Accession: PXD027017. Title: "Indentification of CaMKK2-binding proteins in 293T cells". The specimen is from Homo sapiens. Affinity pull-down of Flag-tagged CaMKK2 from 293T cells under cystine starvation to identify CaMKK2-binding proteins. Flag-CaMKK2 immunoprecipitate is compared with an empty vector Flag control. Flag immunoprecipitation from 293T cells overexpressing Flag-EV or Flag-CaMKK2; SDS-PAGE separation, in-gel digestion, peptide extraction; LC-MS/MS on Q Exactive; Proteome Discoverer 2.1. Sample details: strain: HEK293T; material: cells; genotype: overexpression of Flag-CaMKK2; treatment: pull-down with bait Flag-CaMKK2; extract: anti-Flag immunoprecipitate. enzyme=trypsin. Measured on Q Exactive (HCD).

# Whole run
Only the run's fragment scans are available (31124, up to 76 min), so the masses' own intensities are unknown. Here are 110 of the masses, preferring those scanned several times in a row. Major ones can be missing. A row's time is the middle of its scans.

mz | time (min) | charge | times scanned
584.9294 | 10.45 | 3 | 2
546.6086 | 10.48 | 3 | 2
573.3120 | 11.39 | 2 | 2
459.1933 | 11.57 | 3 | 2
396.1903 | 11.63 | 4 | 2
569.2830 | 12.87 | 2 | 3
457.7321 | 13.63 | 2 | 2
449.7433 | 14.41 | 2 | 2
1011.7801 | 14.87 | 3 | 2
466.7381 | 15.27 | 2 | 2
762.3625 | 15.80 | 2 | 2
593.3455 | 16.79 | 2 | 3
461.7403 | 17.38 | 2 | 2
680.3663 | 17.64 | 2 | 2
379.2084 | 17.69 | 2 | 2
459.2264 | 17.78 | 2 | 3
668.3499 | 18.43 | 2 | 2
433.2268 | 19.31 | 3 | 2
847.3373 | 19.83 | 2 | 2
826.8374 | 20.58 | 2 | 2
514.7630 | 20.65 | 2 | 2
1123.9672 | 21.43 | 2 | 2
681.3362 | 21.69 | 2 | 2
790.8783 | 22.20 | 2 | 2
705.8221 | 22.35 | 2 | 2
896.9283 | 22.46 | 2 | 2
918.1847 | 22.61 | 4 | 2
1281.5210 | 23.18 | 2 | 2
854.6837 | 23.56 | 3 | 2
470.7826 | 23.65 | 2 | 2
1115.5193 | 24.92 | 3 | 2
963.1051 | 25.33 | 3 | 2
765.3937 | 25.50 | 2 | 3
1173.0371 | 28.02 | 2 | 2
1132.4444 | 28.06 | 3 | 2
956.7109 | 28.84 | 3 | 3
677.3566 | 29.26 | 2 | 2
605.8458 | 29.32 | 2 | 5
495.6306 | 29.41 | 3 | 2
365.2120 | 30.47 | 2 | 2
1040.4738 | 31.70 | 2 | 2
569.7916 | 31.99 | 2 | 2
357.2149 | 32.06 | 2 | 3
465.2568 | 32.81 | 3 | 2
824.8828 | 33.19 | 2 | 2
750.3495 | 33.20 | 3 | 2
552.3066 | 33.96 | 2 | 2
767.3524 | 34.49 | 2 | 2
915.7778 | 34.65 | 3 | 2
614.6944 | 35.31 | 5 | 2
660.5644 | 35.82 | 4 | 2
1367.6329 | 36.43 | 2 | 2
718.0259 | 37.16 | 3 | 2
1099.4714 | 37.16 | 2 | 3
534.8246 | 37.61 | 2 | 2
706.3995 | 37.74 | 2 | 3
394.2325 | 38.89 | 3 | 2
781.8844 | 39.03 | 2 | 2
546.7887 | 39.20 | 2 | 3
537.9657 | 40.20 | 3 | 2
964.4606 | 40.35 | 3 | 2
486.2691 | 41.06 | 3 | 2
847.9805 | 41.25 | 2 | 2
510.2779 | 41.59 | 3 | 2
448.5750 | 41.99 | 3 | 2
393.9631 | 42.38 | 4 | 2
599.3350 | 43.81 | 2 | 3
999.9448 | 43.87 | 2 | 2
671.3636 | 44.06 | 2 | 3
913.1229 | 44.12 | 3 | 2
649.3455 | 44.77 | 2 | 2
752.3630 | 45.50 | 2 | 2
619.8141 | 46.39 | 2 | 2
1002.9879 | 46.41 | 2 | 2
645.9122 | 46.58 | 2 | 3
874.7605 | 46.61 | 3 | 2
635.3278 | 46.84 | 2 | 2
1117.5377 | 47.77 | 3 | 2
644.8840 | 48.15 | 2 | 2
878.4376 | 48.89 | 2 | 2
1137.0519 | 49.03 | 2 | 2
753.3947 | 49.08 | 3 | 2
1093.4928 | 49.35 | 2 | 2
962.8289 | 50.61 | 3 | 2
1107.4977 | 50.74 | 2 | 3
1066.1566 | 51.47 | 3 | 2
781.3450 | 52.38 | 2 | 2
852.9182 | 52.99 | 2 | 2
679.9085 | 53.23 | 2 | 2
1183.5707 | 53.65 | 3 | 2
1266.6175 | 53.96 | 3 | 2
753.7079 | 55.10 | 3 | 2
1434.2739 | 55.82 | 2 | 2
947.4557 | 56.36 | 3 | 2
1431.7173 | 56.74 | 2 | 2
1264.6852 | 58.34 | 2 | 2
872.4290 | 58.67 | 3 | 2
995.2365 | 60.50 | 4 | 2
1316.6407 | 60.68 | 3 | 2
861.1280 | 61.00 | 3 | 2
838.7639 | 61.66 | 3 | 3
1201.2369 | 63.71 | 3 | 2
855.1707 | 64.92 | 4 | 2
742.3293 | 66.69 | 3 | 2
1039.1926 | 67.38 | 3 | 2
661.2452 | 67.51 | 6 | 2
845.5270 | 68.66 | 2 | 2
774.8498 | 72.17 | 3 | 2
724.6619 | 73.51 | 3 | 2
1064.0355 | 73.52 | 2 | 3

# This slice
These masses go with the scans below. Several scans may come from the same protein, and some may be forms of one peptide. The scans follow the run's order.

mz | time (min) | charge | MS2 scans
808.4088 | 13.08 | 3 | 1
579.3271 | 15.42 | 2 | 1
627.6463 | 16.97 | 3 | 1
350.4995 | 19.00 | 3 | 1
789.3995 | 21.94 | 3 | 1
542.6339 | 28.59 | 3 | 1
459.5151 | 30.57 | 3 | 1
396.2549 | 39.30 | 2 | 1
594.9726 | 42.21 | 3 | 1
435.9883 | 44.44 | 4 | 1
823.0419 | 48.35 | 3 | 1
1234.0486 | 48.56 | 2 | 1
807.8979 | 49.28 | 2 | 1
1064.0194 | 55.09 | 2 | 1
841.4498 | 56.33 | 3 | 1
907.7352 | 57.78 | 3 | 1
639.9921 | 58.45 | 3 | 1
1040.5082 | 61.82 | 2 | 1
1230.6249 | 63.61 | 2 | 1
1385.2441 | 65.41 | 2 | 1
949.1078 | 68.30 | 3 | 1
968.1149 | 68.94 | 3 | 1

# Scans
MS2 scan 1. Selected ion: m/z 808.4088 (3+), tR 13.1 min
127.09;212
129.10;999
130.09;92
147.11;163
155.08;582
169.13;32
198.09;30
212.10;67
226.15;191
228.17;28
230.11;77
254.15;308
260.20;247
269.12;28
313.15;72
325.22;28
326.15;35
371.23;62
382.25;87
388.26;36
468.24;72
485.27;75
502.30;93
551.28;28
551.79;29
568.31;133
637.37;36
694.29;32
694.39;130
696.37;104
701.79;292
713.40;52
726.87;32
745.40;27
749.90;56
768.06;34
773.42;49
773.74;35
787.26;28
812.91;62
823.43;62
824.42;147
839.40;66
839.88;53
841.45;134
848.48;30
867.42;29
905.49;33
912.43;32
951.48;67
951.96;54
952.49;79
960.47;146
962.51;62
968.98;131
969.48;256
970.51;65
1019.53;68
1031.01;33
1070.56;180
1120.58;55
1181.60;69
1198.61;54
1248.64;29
Sequence: no reliable match

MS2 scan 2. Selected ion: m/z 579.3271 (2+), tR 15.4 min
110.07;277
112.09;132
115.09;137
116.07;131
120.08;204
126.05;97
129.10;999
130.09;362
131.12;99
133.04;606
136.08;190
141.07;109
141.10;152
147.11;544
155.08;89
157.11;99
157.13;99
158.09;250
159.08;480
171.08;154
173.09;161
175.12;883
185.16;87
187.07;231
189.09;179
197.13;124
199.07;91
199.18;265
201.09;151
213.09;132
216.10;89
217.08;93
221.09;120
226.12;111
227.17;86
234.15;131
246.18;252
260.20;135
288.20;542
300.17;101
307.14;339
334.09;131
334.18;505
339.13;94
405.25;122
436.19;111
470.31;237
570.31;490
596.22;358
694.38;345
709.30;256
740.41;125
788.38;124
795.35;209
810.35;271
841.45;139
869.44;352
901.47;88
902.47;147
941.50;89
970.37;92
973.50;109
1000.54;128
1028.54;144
Sequence: RVINQEELR as its M+1 isotope [firm, 99%]
Source protein: Zinc finger protein 830 (ZNF830, Q96NB3)
Peak labels:
* 112.09 = imm. R-NH3
* 157.11 = y1-H2O
* 158.09 = y1-NH3
* 175.12 = y1
* 288.20 = y2
* 570.31 = p-NH3 2+
* 740.41 = b6
* 841.45 = a7
* 869.44 = b7
* 901.47 = y7
* 1000.54 = y8

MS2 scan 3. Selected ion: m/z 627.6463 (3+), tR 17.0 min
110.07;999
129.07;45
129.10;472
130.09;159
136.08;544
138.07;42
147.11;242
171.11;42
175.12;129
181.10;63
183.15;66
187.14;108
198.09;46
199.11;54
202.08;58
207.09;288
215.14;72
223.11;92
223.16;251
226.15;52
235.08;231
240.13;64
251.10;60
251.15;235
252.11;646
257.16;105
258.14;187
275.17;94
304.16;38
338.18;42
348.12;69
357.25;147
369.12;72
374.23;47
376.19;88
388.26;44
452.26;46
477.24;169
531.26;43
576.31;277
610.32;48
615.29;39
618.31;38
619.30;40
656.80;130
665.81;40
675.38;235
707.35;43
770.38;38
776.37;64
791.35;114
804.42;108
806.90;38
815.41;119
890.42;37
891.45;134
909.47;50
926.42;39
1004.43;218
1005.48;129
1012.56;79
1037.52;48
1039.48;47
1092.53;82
Sequence: HNPTVTGHQEQTYLQK [firm, 99%]
Source protein: La-related protein 4 (LARP4, Q71RC2)
Peak labels:
* 110.07 = imm. H
* 129.10 = y1-H2O
* 130.09 = y1-NH3
* 136.08 = imm. Y
* 147.11 = y1
* 171.11 = PT-CO internal
* 181.10 = PT-H2O internal
* 199.11 = PT internal
* 235.08 = b2-NH3
* 252.11 = b2
* 257.16 = y2-H2O
* 258.14 = y2-NH3
* 275.17 = y2
* 388.26 = y3
* 615.29 = b11 2+
* 656.80 = b12-H2O 2+
* 665.81 = b12 2+
* 707.35 = b7
* 806.90 = y14-NH3 2+
* 815.41 = y14 2+
* 891.45 = y7-H2O
* 909.47 = y7
* 1037.52 = y8

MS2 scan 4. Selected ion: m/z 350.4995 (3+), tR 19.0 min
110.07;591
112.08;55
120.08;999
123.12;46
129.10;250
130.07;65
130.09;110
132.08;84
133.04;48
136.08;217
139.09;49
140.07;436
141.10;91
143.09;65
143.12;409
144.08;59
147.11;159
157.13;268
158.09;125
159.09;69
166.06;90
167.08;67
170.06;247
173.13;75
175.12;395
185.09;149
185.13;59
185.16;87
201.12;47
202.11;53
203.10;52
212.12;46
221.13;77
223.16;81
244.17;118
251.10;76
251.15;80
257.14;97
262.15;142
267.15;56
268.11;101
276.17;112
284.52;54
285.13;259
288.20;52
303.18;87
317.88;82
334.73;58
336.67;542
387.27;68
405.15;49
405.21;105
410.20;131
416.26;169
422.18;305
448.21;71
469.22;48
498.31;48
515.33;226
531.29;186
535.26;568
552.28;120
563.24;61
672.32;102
Sequence: ETFHLC[+57.0215]SR [firm, 99%]
Source protein: Transcription elongation factor A N-terminal and central domain-containing protein 2 (TCEANC2, Q96MN5)
Peak labels:
* 110.07 = imm. H
* 120.08 = imm. F
* 133.04 = imm. C(cam)
* 158.09 = y1-NH3
* 175.12 = y1
* 203.10 = a2
* 223.16 = HL-CO internal
* 251.15 = HL internal
* 257.14 = FH-CO internal
* 262.15 = y2
* 285.13 = FH internal
* 336.67 = y5 2+
* 405.15 = y3-NH3
* 410.20 = y6 2+
* 422.18 = y3
* 535.26 = y4
* 672.32 = y5

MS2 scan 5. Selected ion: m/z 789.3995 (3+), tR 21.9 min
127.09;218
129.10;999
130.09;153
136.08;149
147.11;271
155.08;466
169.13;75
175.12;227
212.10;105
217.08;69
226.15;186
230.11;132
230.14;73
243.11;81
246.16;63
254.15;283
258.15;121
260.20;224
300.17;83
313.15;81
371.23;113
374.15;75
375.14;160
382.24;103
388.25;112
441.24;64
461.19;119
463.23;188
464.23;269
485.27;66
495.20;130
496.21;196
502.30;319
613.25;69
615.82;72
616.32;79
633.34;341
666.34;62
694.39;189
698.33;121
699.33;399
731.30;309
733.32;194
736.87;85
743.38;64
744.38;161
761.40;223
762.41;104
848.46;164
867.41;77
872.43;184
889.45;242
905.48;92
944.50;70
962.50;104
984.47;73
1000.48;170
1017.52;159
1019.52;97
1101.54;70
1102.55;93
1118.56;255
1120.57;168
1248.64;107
Sequence: GPVKPTGGPGGGGTQTQQQMNQLK [firm, 99%]
Source protein: Probable ATP-dependent RNA helicase DDX6 (DDX6, P26196)
Peak labels:
* 127.09 = a2
* 129.10 = y1-H2O
* 130.09 = y1-NH3
* 147.11 = y1
* 155.08 = b2
* 212.10 = GGP internal
* 226.15 = a3
* 230.11 = TQ internal
* 243.11 = NQ internal
* 254.15 = b3
* 260.20 = y2
* 313.15 = PTGG internal
* 371.23 = y3-NH3
* 374.15 = QMN internal
* 382.24 = b4
* 388.25 = y3
* 485.27 = y4-NH3
* 502.30 = y4
* 615.82 = b15-H2O 2+
* 616.32 = y5-NH3
* 633.34 = y5
* 666.34 = b16-H2O 2+
* 694.39 = b8
* 744.38 = y6-NH3
* 761.40 = y6
* 848.46 = b10
* 872.43 = y7-NH3
* 889.45 = y7
* 905.48 = b11
* 944.50 = b12-H2O
* 962.50 = b12
* 984.47 = y20-NH3 2+
* 1000.48 = y8-NH3
* 1017.52 = y8
* 1019.52 = b13
* 1101.54 = y9-NH3
* 1102.55 = y9-NH3 13C
* 1118.56 = y9
* 1120.57 = b14
* 1248.64 = b15

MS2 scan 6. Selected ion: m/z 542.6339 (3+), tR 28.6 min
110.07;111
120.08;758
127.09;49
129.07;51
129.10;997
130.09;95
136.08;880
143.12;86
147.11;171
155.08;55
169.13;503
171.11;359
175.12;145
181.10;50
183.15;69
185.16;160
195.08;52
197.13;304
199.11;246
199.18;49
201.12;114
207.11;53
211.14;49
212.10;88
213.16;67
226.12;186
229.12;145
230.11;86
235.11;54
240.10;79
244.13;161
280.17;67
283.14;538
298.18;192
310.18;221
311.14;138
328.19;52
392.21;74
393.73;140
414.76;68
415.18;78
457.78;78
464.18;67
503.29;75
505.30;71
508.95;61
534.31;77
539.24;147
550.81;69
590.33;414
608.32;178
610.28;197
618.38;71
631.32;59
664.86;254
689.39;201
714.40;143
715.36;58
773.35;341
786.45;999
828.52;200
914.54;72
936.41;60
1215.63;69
Sequence: TPVIDADKPVSSQLR [firm, 99%]
Source protein: Cytoplasmic dynein 1 heavy chain 1 (DYNC1H1, Q14204)
Peak labels:
* 171.11 = a2
* 175.12 = y1
* 181.10 = b2-H2O
* 199.11 = b2
* 280.17 = b3-H2O
* 298.18 = b3
* 328.19 = VID internal
* 393.73 = y7 2+
* 415.18 = IDAD internal
* 457.78 = y8 2+
* 503.29 = y4
* 508.95 = y14 3+
* 550.81 = y10 2+
* 590.33 = y5
* 608.32 = y11 2+
* 664.86 = y12 2+
* 689.39 = y6
* 714.40 = y13 2+
* 786.45 = y7
* 914.54 = y8
* 1215.63 = y11

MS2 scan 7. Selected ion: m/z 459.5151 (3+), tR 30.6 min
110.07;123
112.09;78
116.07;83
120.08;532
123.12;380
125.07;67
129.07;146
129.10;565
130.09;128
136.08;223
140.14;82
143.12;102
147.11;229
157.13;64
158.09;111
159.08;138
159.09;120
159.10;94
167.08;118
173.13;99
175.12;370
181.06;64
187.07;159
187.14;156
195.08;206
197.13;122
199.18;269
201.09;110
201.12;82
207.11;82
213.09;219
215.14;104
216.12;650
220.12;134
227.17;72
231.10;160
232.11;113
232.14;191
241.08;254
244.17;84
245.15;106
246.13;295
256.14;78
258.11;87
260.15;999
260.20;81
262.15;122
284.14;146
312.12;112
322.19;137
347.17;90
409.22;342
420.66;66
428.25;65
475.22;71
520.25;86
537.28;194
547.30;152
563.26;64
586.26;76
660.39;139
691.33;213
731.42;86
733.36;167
Sequence: DADADAGGGADGGDGR [good, 90%]
Source protein: EKC/KEOPS complex subunit LAGE3 (LAGE3, Q14657)
Peak labels:
* 112.09 = imm. R-NH3
* 158.09 = y1-NH3
* 159.08 = a2
* 175.12 = y1
* 187.07 = b2
* 232.14 = y2
* 347.17 = y3

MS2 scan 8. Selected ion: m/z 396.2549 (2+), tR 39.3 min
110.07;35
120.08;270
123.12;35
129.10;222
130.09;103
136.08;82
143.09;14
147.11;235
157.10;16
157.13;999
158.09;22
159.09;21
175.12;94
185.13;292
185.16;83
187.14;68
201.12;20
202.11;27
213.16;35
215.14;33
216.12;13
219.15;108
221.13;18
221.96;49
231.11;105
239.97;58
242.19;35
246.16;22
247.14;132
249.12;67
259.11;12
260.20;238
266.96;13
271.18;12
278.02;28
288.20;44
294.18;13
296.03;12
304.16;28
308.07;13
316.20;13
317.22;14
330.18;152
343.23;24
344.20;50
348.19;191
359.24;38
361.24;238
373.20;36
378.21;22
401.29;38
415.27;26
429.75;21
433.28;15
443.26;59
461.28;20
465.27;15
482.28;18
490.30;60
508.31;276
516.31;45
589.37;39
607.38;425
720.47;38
Sequence: ALVFTLK [firm, 99%]
Source protein: Transcription elongation factor A N-terminal and central domain-containing protein 2 (TCEANC2, Q96MN5)
Peak labels:
* 120.08 = imm. F
* 129.10 = y1-H2O
* 130.09 = y1-NH3
* 147.11 = y1
* 157.13 = a2
* 185.13 = b2
* 185.16 = LV-CO internal
* 187.14 = TL-CO internal
* 213.16 = LV internal
* 215.14 = TL internal
* 219.15 = VF-CO internal
* 221.13 = FT-CO internal
* 231.11 = FT-H2O internal
* 242.19 = y2-H2O
* 247.14 = VF internal
* 249.12 = FT internal
* 260.20 = y2
* 330.18 = VFT-H2O internal
* 343.23 = y3-H2O
* 348.19 = VFT internal
* 361.24 = y3
* 490.30 = y4-H2O
* 508.31 = y4
* 589.37 = y5-H2O
* 607.38 = y5
* 720.47 = y6

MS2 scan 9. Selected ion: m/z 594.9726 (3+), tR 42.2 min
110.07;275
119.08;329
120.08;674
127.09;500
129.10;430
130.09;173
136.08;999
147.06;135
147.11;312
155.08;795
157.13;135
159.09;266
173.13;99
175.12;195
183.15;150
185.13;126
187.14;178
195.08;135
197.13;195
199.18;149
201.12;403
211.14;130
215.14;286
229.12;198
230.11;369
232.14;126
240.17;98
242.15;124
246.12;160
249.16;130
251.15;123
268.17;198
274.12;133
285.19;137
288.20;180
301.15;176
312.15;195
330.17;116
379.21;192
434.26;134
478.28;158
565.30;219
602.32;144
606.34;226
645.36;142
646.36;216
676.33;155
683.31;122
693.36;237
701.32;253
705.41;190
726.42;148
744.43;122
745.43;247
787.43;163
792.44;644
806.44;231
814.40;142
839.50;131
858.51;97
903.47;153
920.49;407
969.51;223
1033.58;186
Sequence: [+57.0215]-DNAKNTLYLQMSSLK [tentative, 50%] / DNAK[+57.0215]NTLYLQMSSLK [speculative, 15%] / D[+57.0215]NAKNTLYLQMSSLK [speculative, 10%]
The doubt is over which residue is modified.
Peak labels for the first candidate:
* 129.10 = y1-H2O
* 130.09 = y1-NH3
* 136.08 = imm. Y
* 147.11 = y1
* 434.26 = y4
* 565.30 = y5
* 676.33 = y6-NH3
* 683.31 = b6-H2O
* 693.36 = y6
* 701.32 = b6
* 806.44 = y7
* 814.40 = b7
* 969.51 = y8

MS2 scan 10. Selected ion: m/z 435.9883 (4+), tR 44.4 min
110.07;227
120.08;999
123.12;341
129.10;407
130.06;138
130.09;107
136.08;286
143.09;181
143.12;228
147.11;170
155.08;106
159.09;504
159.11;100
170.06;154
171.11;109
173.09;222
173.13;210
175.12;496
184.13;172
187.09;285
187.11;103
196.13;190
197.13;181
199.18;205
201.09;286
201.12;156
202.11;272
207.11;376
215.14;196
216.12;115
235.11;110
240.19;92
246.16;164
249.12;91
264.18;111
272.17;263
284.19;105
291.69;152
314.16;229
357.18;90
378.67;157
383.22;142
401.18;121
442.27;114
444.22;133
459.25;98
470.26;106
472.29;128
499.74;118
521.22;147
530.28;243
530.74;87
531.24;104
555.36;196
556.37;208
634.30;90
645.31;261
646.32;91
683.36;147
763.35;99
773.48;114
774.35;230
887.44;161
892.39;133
Sequence: IKEAIVAEIEDFHAR [firm, 99%]
Source protein: Mitogen-activated protein kinase 7 (MAPK7, Q13164)
Peak labels:
* 110.07 = imm. H
* 120.08 = imm. F
* 175.12 = y1
* 246.16 = y2
* 378.67 = y6-H2O 2+
* 383.22 = y3
* 442.27 = b4
* 444.22 = y7 2+
* 499.74 = y8-H2O 2+
* 530.28 = y4
* 555.36 = b5
* 645.31 = y5
* 774.35 = y6
* 887.44 = y7

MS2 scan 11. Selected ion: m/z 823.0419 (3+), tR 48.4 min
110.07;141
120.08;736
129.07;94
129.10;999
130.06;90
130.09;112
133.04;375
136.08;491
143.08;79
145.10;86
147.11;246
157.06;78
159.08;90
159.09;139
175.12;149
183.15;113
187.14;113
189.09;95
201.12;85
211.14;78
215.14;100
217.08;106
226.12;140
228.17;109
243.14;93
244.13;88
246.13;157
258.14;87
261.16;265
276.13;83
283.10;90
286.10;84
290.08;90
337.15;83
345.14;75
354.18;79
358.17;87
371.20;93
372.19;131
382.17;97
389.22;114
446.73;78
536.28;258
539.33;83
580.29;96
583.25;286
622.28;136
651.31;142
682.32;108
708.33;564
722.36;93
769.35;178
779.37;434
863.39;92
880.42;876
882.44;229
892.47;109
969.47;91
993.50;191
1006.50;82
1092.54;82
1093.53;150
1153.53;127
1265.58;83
Sequence: NKDTYFLSSEEC[+57.0215]ITAGDFQNK [firm, 99%]
Source protein: Nuclear protein localization protein 4 homolog (NPLOC4, Q8TAT6)
Peak labels:
* 120.08 = imm. F
* 129.07 = AG internal
* 129.10 = y1-H2O
* 130.09 = y1-NH3
* 133.04 = imm. C(cam)
* 136.08 = imm. Y
* 147.11 = y1
* 187.14 = IT-CO internal
* 189.09 = DT-CO internal
* 201.12 = LS internal
* 215.14 = IT internal
* 217.08 = DT internal
* 226.12 = b2-NH3
* 243.14 = b2
* 244.13 = y2-NH3
* 261.16 = y2
* 276.13 = FQ internal
* 290.08 = EC[+57.0215] internal
* 345.14 = TAGD internal
* 358.17 = b3
* 371.20 = y3-H2O
* 372.19 = y3-NH3
* 389.22 = y3
* 536.28 = y4
* 622.28 = b5
* 651.31 = y5
* 708.33 = y6
* 769.35 = b6
* 779.37 = y7
* 863.39 = y8-NH3
* 880.42 = y8
* 882.44 = b7
* 969.47 = b8
* 993.50 = y9
* 1153.53 = y10

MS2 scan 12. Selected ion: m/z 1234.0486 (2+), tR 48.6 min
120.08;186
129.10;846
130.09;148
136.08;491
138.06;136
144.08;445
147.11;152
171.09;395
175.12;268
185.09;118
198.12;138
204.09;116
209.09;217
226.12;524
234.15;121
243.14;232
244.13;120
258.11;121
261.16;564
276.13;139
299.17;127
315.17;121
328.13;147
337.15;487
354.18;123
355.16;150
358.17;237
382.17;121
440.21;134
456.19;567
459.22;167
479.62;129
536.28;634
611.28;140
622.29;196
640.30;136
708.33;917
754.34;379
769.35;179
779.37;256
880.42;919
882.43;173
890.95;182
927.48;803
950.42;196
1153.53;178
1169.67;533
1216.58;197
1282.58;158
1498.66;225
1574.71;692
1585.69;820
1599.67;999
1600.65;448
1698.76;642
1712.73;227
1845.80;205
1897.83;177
Same neutral mass as scan 11, at another charge and at about the same time. Shared peaks include that scan's b7, y1, y2, y4, y6, y7, y8 and y10.
Sequence: NKDTYFLSSEEC[+57.0215]ITAGDFQNK [good, 90%]
Source protein: Nuclear protein localization protein 4 homolog (NPLOC4, Q8TAT6)
Peak labels:
* 120.08 = imm. F
* 129.10 = y1-H2O
* 130.09 = y1-NH3
* 136.08 = imm. Y
* 147.11 = y1
* 226.12 = b2-NH3
* 243.14 = b2
* 244.13 = y2-NH3
* 261.16 = y2
* 276.13 = FQ internal
* 358.17 = b3
* 459.22 = b4
* 536.28 = y4
* 622.29 = b5
* 708.33 = y6
* 769.35 = b6
* 779.37 = y7
* 880.42 = y8
* 882.43 = b7
* 1153.53 = y10
* 1282.58 = y11
* 1498.66 = y13
* 1585.69 = y14
* 1698.76 = y15
* 1845.80 = y16

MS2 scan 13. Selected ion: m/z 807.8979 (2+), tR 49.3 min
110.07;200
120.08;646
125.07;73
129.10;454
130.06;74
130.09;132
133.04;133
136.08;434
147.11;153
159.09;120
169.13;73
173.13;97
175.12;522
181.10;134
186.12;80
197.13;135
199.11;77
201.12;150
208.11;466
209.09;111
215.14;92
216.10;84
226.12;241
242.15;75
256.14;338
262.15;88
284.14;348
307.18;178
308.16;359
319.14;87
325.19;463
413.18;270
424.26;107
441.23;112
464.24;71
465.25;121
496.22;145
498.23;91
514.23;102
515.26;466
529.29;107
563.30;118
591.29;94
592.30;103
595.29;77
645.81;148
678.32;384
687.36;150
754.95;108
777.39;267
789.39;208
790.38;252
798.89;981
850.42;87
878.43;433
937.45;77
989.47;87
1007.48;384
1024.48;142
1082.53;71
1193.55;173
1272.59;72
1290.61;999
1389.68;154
Sequence: QPVPWETVYPGADR [firm, 99%]
Source protein: Mitogen-activated protein kinase 7 (MAPK7, Q13164)
Peak labels:
* 136.08 = imm. Y
* 159.09 = imm. W
* 169.13 = PV-CO internal
* 173.13 = TV-CO internal
* 175.12 = y1
* 197.13 = PV internal
* 201.12 = TV internal
* 208.11 = b2-H2O
* 209.09 = b2-NH3
* 226.12 = b2
* 256.14 = PW-CO internal
* 284.14 = PW internal
* 307.18 = b3-H2O
* 308.16 = b3-NH3
* 325.19 = b3
* 413.18 = PWE internal
* 498.23 = y5-NH3
* 514.23 = PWET internal
* 515.26 = y5
* 591.29 = b5-NH3
* 645.81 = y11 2+
* 678.32 = y6
* 777.39 = y7
* 798.89 = p-H2O 2+
* 878.43 = y8
* 989.47 = y9-H2O
* 1007.48 = y9
* 1082.53 = b9-H2O
* 1193.55 = y10
* 1272.59 = y11-H2O
* 1290.61 = y11
* 1389.68 = y12

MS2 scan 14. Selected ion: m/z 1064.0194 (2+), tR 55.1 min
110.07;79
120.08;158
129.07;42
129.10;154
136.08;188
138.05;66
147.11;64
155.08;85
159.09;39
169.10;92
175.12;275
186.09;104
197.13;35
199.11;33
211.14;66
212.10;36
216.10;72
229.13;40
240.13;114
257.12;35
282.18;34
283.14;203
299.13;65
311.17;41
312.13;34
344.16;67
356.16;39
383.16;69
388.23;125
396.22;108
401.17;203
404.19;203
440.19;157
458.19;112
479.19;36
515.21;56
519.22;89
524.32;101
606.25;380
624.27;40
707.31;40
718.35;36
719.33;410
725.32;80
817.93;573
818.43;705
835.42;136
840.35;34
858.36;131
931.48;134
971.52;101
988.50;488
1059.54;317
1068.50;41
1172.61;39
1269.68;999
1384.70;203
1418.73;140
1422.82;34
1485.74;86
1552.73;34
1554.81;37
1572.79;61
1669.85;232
Sequence: GAGASGGPSTDPLAGLVLSDNDR [firm, 99%]
Source protein: Mitogen-activated protein kinase 7 (MAPK7, Q13164)
Peak labels:
* 129.07 = b2
* 155.08 = GP internal
* 175.12 = y1
* 186.09 = b3
* 211.14 = PL internal
* 212.10 = GGP internal
* 216.10 = GAS internal
* 229.13 = a4
* 257.12 = b4
* 282.18 = PLA internal
* 299.13 = SGGP internal
* 344.16 = b5
* 383.16 = b6-H2O
* 401.17 = PSTD internal
* 404.19 = y3
* 440.19 = b7-H2O
* 458.19 = b7
* 519.22 = y4
* 606.25 = y5
* 624.27 = b9-H2O
* 719.33 = y6
* 725.32 = b10-H2O
* 835.42 = y16 2+
* 840.35 = b11-H2O
* 858.36 = b11
* 931.48 = y8
* 988.50 = y9
* 1059.54 = y10
* 1068.50 = b13
* 1172.61 = y11
* 1269.68 = y12
* 1384.70 = y13
* 1485.74 = y14
* 1572.79 = y15
* 1669.85 = y16

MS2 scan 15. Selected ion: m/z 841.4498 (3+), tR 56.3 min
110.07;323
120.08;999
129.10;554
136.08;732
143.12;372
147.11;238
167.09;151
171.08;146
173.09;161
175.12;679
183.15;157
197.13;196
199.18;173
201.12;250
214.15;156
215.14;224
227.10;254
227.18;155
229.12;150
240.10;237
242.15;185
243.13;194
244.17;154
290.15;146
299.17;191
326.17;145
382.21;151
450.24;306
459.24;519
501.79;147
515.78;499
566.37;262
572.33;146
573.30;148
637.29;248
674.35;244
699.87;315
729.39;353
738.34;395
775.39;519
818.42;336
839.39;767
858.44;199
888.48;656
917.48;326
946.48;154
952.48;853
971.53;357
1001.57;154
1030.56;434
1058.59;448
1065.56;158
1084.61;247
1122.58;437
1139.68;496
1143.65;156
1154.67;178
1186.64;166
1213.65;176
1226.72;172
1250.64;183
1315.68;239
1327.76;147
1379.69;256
Sequence: M[+15.9949]SHVRDLPPVSGSIIWAKQ[+0.9840]IDR [speculative, 30%]
Source protein: Cytoplasmic dynein 1 heavy chain 1 (DYNC1H1, Q14204), if the peptide is right
Peak labels:
* 110.07 = imm. H
* 171.08 = b2-CH4SO
* 175.12 = y1
* 227.10 = b4-H2O 2+
* 290.15 = y2
* 326.17 = DLP internal
* 450.24 = y7-H2O 2+
* 459.24 = y7 2+
* 515.78 = y8 2+
* 572.33 = y9 2+
* 917.48 = y7
* 952.48 = b8
* 1030.56 = y8
* 1143.65 = y9
* 1213.65 = y10-NH3
* 1379.69 = b13

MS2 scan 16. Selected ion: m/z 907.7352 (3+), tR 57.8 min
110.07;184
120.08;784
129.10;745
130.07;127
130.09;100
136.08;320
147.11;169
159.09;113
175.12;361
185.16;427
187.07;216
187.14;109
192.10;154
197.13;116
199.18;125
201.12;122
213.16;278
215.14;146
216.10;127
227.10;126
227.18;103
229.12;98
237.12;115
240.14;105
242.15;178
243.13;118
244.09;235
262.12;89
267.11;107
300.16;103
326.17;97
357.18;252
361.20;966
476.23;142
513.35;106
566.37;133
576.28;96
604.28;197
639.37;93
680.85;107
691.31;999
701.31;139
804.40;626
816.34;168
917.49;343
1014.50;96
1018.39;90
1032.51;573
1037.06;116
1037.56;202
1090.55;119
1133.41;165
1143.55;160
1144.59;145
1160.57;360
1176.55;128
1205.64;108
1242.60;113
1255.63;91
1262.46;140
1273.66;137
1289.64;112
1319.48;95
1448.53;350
Sequence: KEEENADSDDEGELQDLLSQDWR [firm, 99%]
Source protein: Zinc finger protein 830 (ZNF830, Q96NB3)
Peak labels:
* 159.09 = imm. W
* 175.12 = y1
* 187.07 = AD internal
* 199.18 = LL-CO internal
* 201.12 = LS internal
* 215.14 = EL-CO internal
* 216.10 = SQ internal
* 227.18 = LL internal
* 229.12 = DL internal
* 240.14 = b2-H2O
* 242.15 = LQ internal
* 243.13 = EL internal
* 244.09 = EN internal
* 300.16 = GEL internal
* 357.18 = LQD internal
* 361.20 = y2
* 476.23 = y3
* 604.28 = y4
* 691.31 = y5
* 701.31 = b6
* 804.40 = y6
* 816.34 = b7
* 917.49 = y7
* 1014.50 = y8-H2O
* 1018.39 = b9
* 1032.51 = y8
* 1133.41 = b10
* 1143.55 = y9-NH3
* 1160.57 = y9
* 1255.63 = y10-H2O
* 1262.46 = b11
* 1273.66 = y10
* 1319.48 = b12
* 1448.53 = b13

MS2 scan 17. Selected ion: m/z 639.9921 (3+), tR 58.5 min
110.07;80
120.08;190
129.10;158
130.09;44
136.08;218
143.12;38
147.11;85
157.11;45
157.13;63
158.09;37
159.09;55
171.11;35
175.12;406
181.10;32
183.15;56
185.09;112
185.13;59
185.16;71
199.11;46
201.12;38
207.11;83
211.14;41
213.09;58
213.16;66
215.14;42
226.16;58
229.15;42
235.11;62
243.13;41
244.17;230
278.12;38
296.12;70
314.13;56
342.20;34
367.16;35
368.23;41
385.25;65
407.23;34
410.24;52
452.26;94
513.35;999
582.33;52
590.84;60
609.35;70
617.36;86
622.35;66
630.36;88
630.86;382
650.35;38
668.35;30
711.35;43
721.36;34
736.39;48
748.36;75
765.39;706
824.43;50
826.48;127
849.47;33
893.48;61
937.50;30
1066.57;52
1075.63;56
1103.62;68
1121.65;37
Sequence: DPTAYALAEHLSELYPK [firm, 99%]
Source protein: 12S rRNA N(4)-cytidine methyltransferase METTL15 (METTL15, A6NJ78) (or a close relative)
Peak labels:
* 110.07 = imm. H
* 129.10 = y1-H2O
* 130.09 = y1-NH3
* 136.08 = imm. Y
* 147.11 = y1
* 185.09 = a2
* 213.09 = b2
* 226.16 = y2-H2O
* 244.17 = y2
* 296.12 = b3-H2O
* 314.13 = b3
* 367.16 = b4-H2O
* 407.23 = y3
* 650.35 = y11 2+
* 736.39 = y6
* 849.47 = y7

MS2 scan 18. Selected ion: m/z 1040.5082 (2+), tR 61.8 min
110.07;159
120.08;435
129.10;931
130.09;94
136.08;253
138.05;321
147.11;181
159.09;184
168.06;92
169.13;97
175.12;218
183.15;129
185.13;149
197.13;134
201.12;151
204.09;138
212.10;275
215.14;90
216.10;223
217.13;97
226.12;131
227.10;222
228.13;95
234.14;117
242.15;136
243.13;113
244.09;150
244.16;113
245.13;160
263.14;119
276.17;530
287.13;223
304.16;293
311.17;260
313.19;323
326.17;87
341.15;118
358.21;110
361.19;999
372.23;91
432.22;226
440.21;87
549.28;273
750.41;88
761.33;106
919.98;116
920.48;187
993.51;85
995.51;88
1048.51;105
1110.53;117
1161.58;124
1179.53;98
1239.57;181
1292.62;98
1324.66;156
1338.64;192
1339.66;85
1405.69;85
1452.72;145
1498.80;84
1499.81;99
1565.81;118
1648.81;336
Sequence: [+57.0215]-VFGAPNVVEDEIDQYLSK [fair, 75%]
Source protein: Nuclear protein localization protein 4 homolog (NPLOC4, Q8TAT6), if the peptide is right
Peak labels:
* 120.08 = imm. F
* 129.10 = a1
* 130.09 = y1-NH3
* 136.08 = imm. Y
* 147.11 = y1
* 201.12 = LS internal
* 212.10 = PN internal
* 215.14 = EI-CO internal
* 216.10 = DQ-CO internal
* 226.12 = GAP internal
* 234.14 = y2
* 243.13 = EI internal
* 244.09 = DQ internal
* 276.17 = a2
* 304.16 = b2
* 311.17 = PNV internal
* 313.19 = NVV internal
* 361.19 = b3
* 432.22 = b4
* 995.51 = y8
* 1110.53 = y9
* 1239.57 = y10
* 1338.64 = y11
* 1648.81 = y14

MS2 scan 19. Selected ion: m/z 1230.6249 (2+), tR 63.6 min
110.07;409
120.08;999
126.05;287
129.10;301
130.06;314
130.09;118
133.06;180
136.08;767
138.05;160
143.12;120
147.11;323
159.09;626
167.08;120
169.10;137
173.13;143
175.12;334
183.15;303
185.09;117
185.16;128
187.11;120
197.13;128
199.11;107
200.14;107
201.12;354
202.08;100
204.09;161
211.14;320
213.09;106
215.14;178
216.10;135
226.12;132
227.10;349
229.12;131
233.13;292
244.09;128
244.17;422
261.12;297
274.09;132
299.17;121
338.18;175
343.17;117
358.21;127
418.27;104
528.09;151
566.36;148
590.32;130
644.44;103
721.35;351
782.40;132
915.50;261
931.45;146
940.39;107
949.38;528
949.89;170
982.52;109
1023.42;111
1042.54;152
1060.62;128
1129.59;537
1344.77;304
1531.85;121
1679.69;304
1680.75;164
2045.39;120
Sequence: no peptide assigned

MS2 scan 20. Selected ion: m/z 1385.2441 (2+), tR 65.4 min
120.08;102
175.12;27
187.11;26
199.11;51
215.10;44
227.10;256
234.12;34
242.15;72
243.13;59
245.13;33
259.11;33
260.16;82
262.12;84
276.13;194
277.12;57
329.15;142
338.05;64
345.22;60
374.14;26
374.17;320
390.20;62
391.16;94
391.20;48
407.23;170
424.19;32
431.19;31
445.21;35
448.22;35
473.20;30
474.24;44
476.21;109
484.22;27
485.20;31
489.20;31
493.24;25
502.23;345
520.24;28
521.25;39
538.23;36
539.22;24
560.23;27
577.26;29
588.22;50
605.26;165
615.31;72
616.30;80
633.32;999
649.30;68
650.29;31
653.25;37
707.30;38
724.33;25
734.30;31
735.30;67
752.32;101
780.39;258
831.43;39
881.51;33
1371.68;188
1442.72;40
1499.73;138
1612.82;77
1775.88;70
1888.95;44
Sequence: LQVGQELLLYLGAPGAISDLEEDLGR [good, 90%]
Source protein: Isoform 3 of CLIP-associating protein 2 (CLASP2, O75122-3)
Peak labels:
* 175.12 = y1
* 242.15 = b2
* 345.22 = y3
* 831.43 = y7
* 881.51 = b8
* 1371.68 = y13
* 1442.72 = y14
* 1499.73 = y15
* 1612.82 = y16
* 1775.88 = y17
* 1888.95 = y18

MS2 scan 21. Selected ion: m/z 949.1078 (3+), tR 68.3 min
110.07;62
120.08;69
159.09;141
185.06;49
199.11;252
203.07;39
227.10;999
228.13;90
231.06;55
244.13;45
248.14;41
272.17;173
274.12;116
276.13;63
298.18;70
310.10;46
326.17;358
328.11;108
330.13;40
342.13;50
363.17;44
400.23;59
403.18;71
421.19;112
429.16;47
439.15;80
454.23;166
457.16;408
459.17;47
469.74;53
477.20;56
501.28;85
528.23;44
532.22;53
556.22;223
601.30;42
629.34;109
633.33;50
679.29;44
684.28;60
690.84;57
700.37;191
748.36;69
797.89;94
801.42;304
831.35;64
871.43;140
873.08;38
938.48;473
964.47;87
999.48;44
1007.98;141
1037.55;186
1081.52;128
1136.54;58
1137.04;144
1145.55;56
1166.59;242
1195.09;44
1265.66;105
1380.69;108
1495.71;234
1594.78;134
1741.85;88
Sequence: DDPEVQFSWFVDDVEVHTAQTQPR [firm, 99%]
Peak labels:
* 110.07 = imm. H
* 120.08 = imm. F
* 159.09 = imm. W
* 199.11 = PE-CO internal
* 203.07 = a2
* 227.10 = PE internal
* 228.13 = VQ internal
* 231.06 = b2
* 248.14 = QF-CO internal
* 272.17 = y2
* 274.12 = SW internal
* 276.13 = QF internal
* 310.10 = b3-H2O
* 326.17 = PEV internal
* 328.11 = b3
* 330.13 = VDD internal
* 342.13 = DPE internal
* 363.17 = QFS internal
* 400.23 = y3
* 403.18 = FSW-H2O internal
* 421.19 = FSW internal
* 439.15 = b4-H2O
* 454.23 = PEVQ internal
* 457.16 = b4
* 459.17 = DDVE internal
* 469.74 = y8 2+
* 477.20 = FVDD internal
* 501.28 = y4
* 528.23 = a5
* 556.22 = b5
* 601.30 = PEVQF internal
* 629.34 = y5
* 633.33 = y11 2+
* 684.28 = b6
* 690.84 = y12 2+
* 700.37 = y6
* 748.36 = y13 2+
* 797.89 = y14 2+
* 801.42 = y7
* 831.35 = b7
* 871.43 = y15 2+
* 938.48 = y8
* 964.47 = y16 2+
* 999.48 = y17-NH3 2+
* 1007.98 = y17 2+
* 1037.55 = y9
* 1081.52 = y18 2+
* 1136.54 = y19-H2O 2+
* 1137.04 = y19-NH3 2+
* 1145.55 = y19 2+
* 1166.59 = y10
* 1195.09 = y20 2+
* 1265.66 = y11
* 1380.69 = y12
* 1495.71 = y13
* 1594.78 = y14
* 1741.85 = y15

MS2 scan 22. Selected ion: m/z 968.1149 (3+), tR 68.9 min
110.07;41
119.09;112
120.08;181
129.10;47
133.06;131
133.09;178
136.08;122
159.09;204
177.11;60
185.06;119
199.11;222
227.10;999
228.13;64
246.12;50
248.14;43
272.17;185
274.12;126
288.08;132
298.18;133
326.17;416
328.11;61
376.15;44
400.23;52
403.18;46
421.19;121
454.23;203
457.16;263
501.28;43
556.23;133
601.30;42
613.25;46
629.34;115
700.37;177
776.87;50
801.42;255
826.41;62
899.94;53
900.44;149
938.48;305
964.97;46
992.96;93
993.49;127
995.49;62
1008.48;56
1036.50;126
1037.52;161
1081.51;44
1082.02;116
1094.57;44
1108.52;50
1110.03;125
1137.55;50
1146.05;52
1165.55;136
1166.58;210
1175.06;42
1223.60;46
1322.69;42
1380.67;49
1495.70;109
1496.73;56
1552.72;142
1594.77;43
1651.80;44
Relative to scan 21, the neutral mass is about 57.02 Da heavier. Recurring here: that scan's b4, b5, y2, y3, y4, y5, y6 and y7. Shifted by that mass: scan 21's y8 to 995.49, y9 to 1094.57, y10 to 1223.60, y11 to 1322.69, y13 to 1552.72.
Sequence: DDPEVQFSWFVDDVEVH[+57.0215]TAQTQPR [tentative, 55%] / DDPEVQFSWFVD[+57.0215]DVEVHTAQTQPR [speculative, 10%]
The doubt is over which residue is modified.
Peak labels for the first candidate:
* 110.07 = imm. H
* 120.08 = imm. F
* 159.09 = imm. W
* 272.17 = y2
* 326.17 = PEV internal
* 328.11 = b3
* 400.23 = y3
* 403.18 = FSW-H2O internal
* 421.19 = FSW internal
* 454.23 = PEVQ internal
* 457.16 = b4
* 501.28 = y4
* 556.23 = b5
* 601.30 = PEVQF internal
* 629.34 = y5
* 700.37 = y6
* 776.87 = y13 2+
* 801.42 = y7
* 826.41 = y14 2+
* 899.94 = y15 2+
* 995.49 = y8
* 1036.50 = y17 2+
* 1094.57 = y9
* 1110.03 = y18 2+
* 1165.55 = y19-NH3 2+
* 1223.60 = y10
* 1322.69 = y11
* 1552.72 = y13
* 1651.80 = y14

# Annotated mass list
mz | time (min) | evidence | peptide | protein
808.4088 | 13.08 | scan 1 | unknown | -
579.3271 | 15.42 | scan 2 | RVINQEELR as its M+1 isotope | ZNF830
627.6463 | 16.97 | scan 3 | HNPTVTGHQEQTYLQK | LARP4
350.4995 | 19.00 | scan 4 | ETFHLC[+57.0215]SR | TCEANC2
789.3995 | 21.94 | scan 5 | GPVKPTGGPGGGGTQTQQQMNQLK | DDX6
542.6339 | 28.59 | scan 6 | TPVIDADKPVSSQLR | DYNC1H1
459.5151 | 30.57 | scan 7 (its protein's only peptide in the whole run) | DADADAGGGADGGDGR | LAGE3 (rests on one peptide)
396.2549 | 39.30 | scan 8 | ALVFTLK | TCEANC2
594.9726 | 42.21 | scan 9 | [+57.0215]-DNAKNTLYLQMSSLK (only a guess) | -
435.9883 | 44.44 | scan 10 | IKEAIVAEIEDFHAR | MAPK7
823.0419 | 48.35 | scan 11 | NKDTYFLSSEEC[+57.0215]ITAGDFQNK | NPLOC4
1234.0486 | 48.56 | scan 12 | NKDTYFLSSEEC[+57.0215]ITAGDFQNK | NPLOC4
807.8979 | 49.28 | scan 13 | QPVPWETVYPGADR | MAPK7
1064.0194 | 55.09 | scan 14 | GAGASGGPSTDPLAGLVLSDNDR | MAPK7
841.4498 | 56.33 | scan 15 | M[+15.9949]SHVRDLPPVSGSIIWAKQ[+0.9840]IDR (only a guess) | DYNC1H1, if the peptide is right
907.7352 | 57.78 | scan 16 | KEEENADSDDEGELQDLLSQDWR | ZNF830
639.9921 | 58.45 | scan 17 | DPTAYALAEHLSELYPK | METTL15 (or a close relative)
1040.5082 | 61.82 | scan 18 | [+57.0215]-VFGAPNVVEDEIDQYLSK (uncertain) | NPLOC4, if the peptide is right
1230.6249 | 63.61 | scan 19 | unknown | -
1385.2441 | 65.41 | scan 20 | LQVGQELLLYLGAPGAISDLEEDLGR | CLASP2
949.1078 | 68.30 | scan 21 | DDPEVQFSWFVDDVEVHTAQTQPR | -
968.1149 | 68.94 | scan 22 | DDPEVQFSWFVDDVEVH[+57.0215]TAQTQPR (uncertain) | -

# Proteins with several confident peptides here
- Scans 2 and 16: 2 peptides of Zinc finger protein 830 (ZNF830, Q96NB3). These scans cover residues 14-22 and 344-366 of its 372 residues.
- Scans 4 and 8: 2 peptides of Transcription elongation factor A N-terminal and central domain-containing protein 2 (TCEANC2, Q96MN5). These scans cover residues 158-165 and 177-183 of its 208 residues.
- Scans 10, 13 and 14: 3 peptides of Mitogen-activated protein kinase 7 (MAPK7, Q13164). These scans cover residues 305-318, 377-391 and 544-566 of its 816 residues.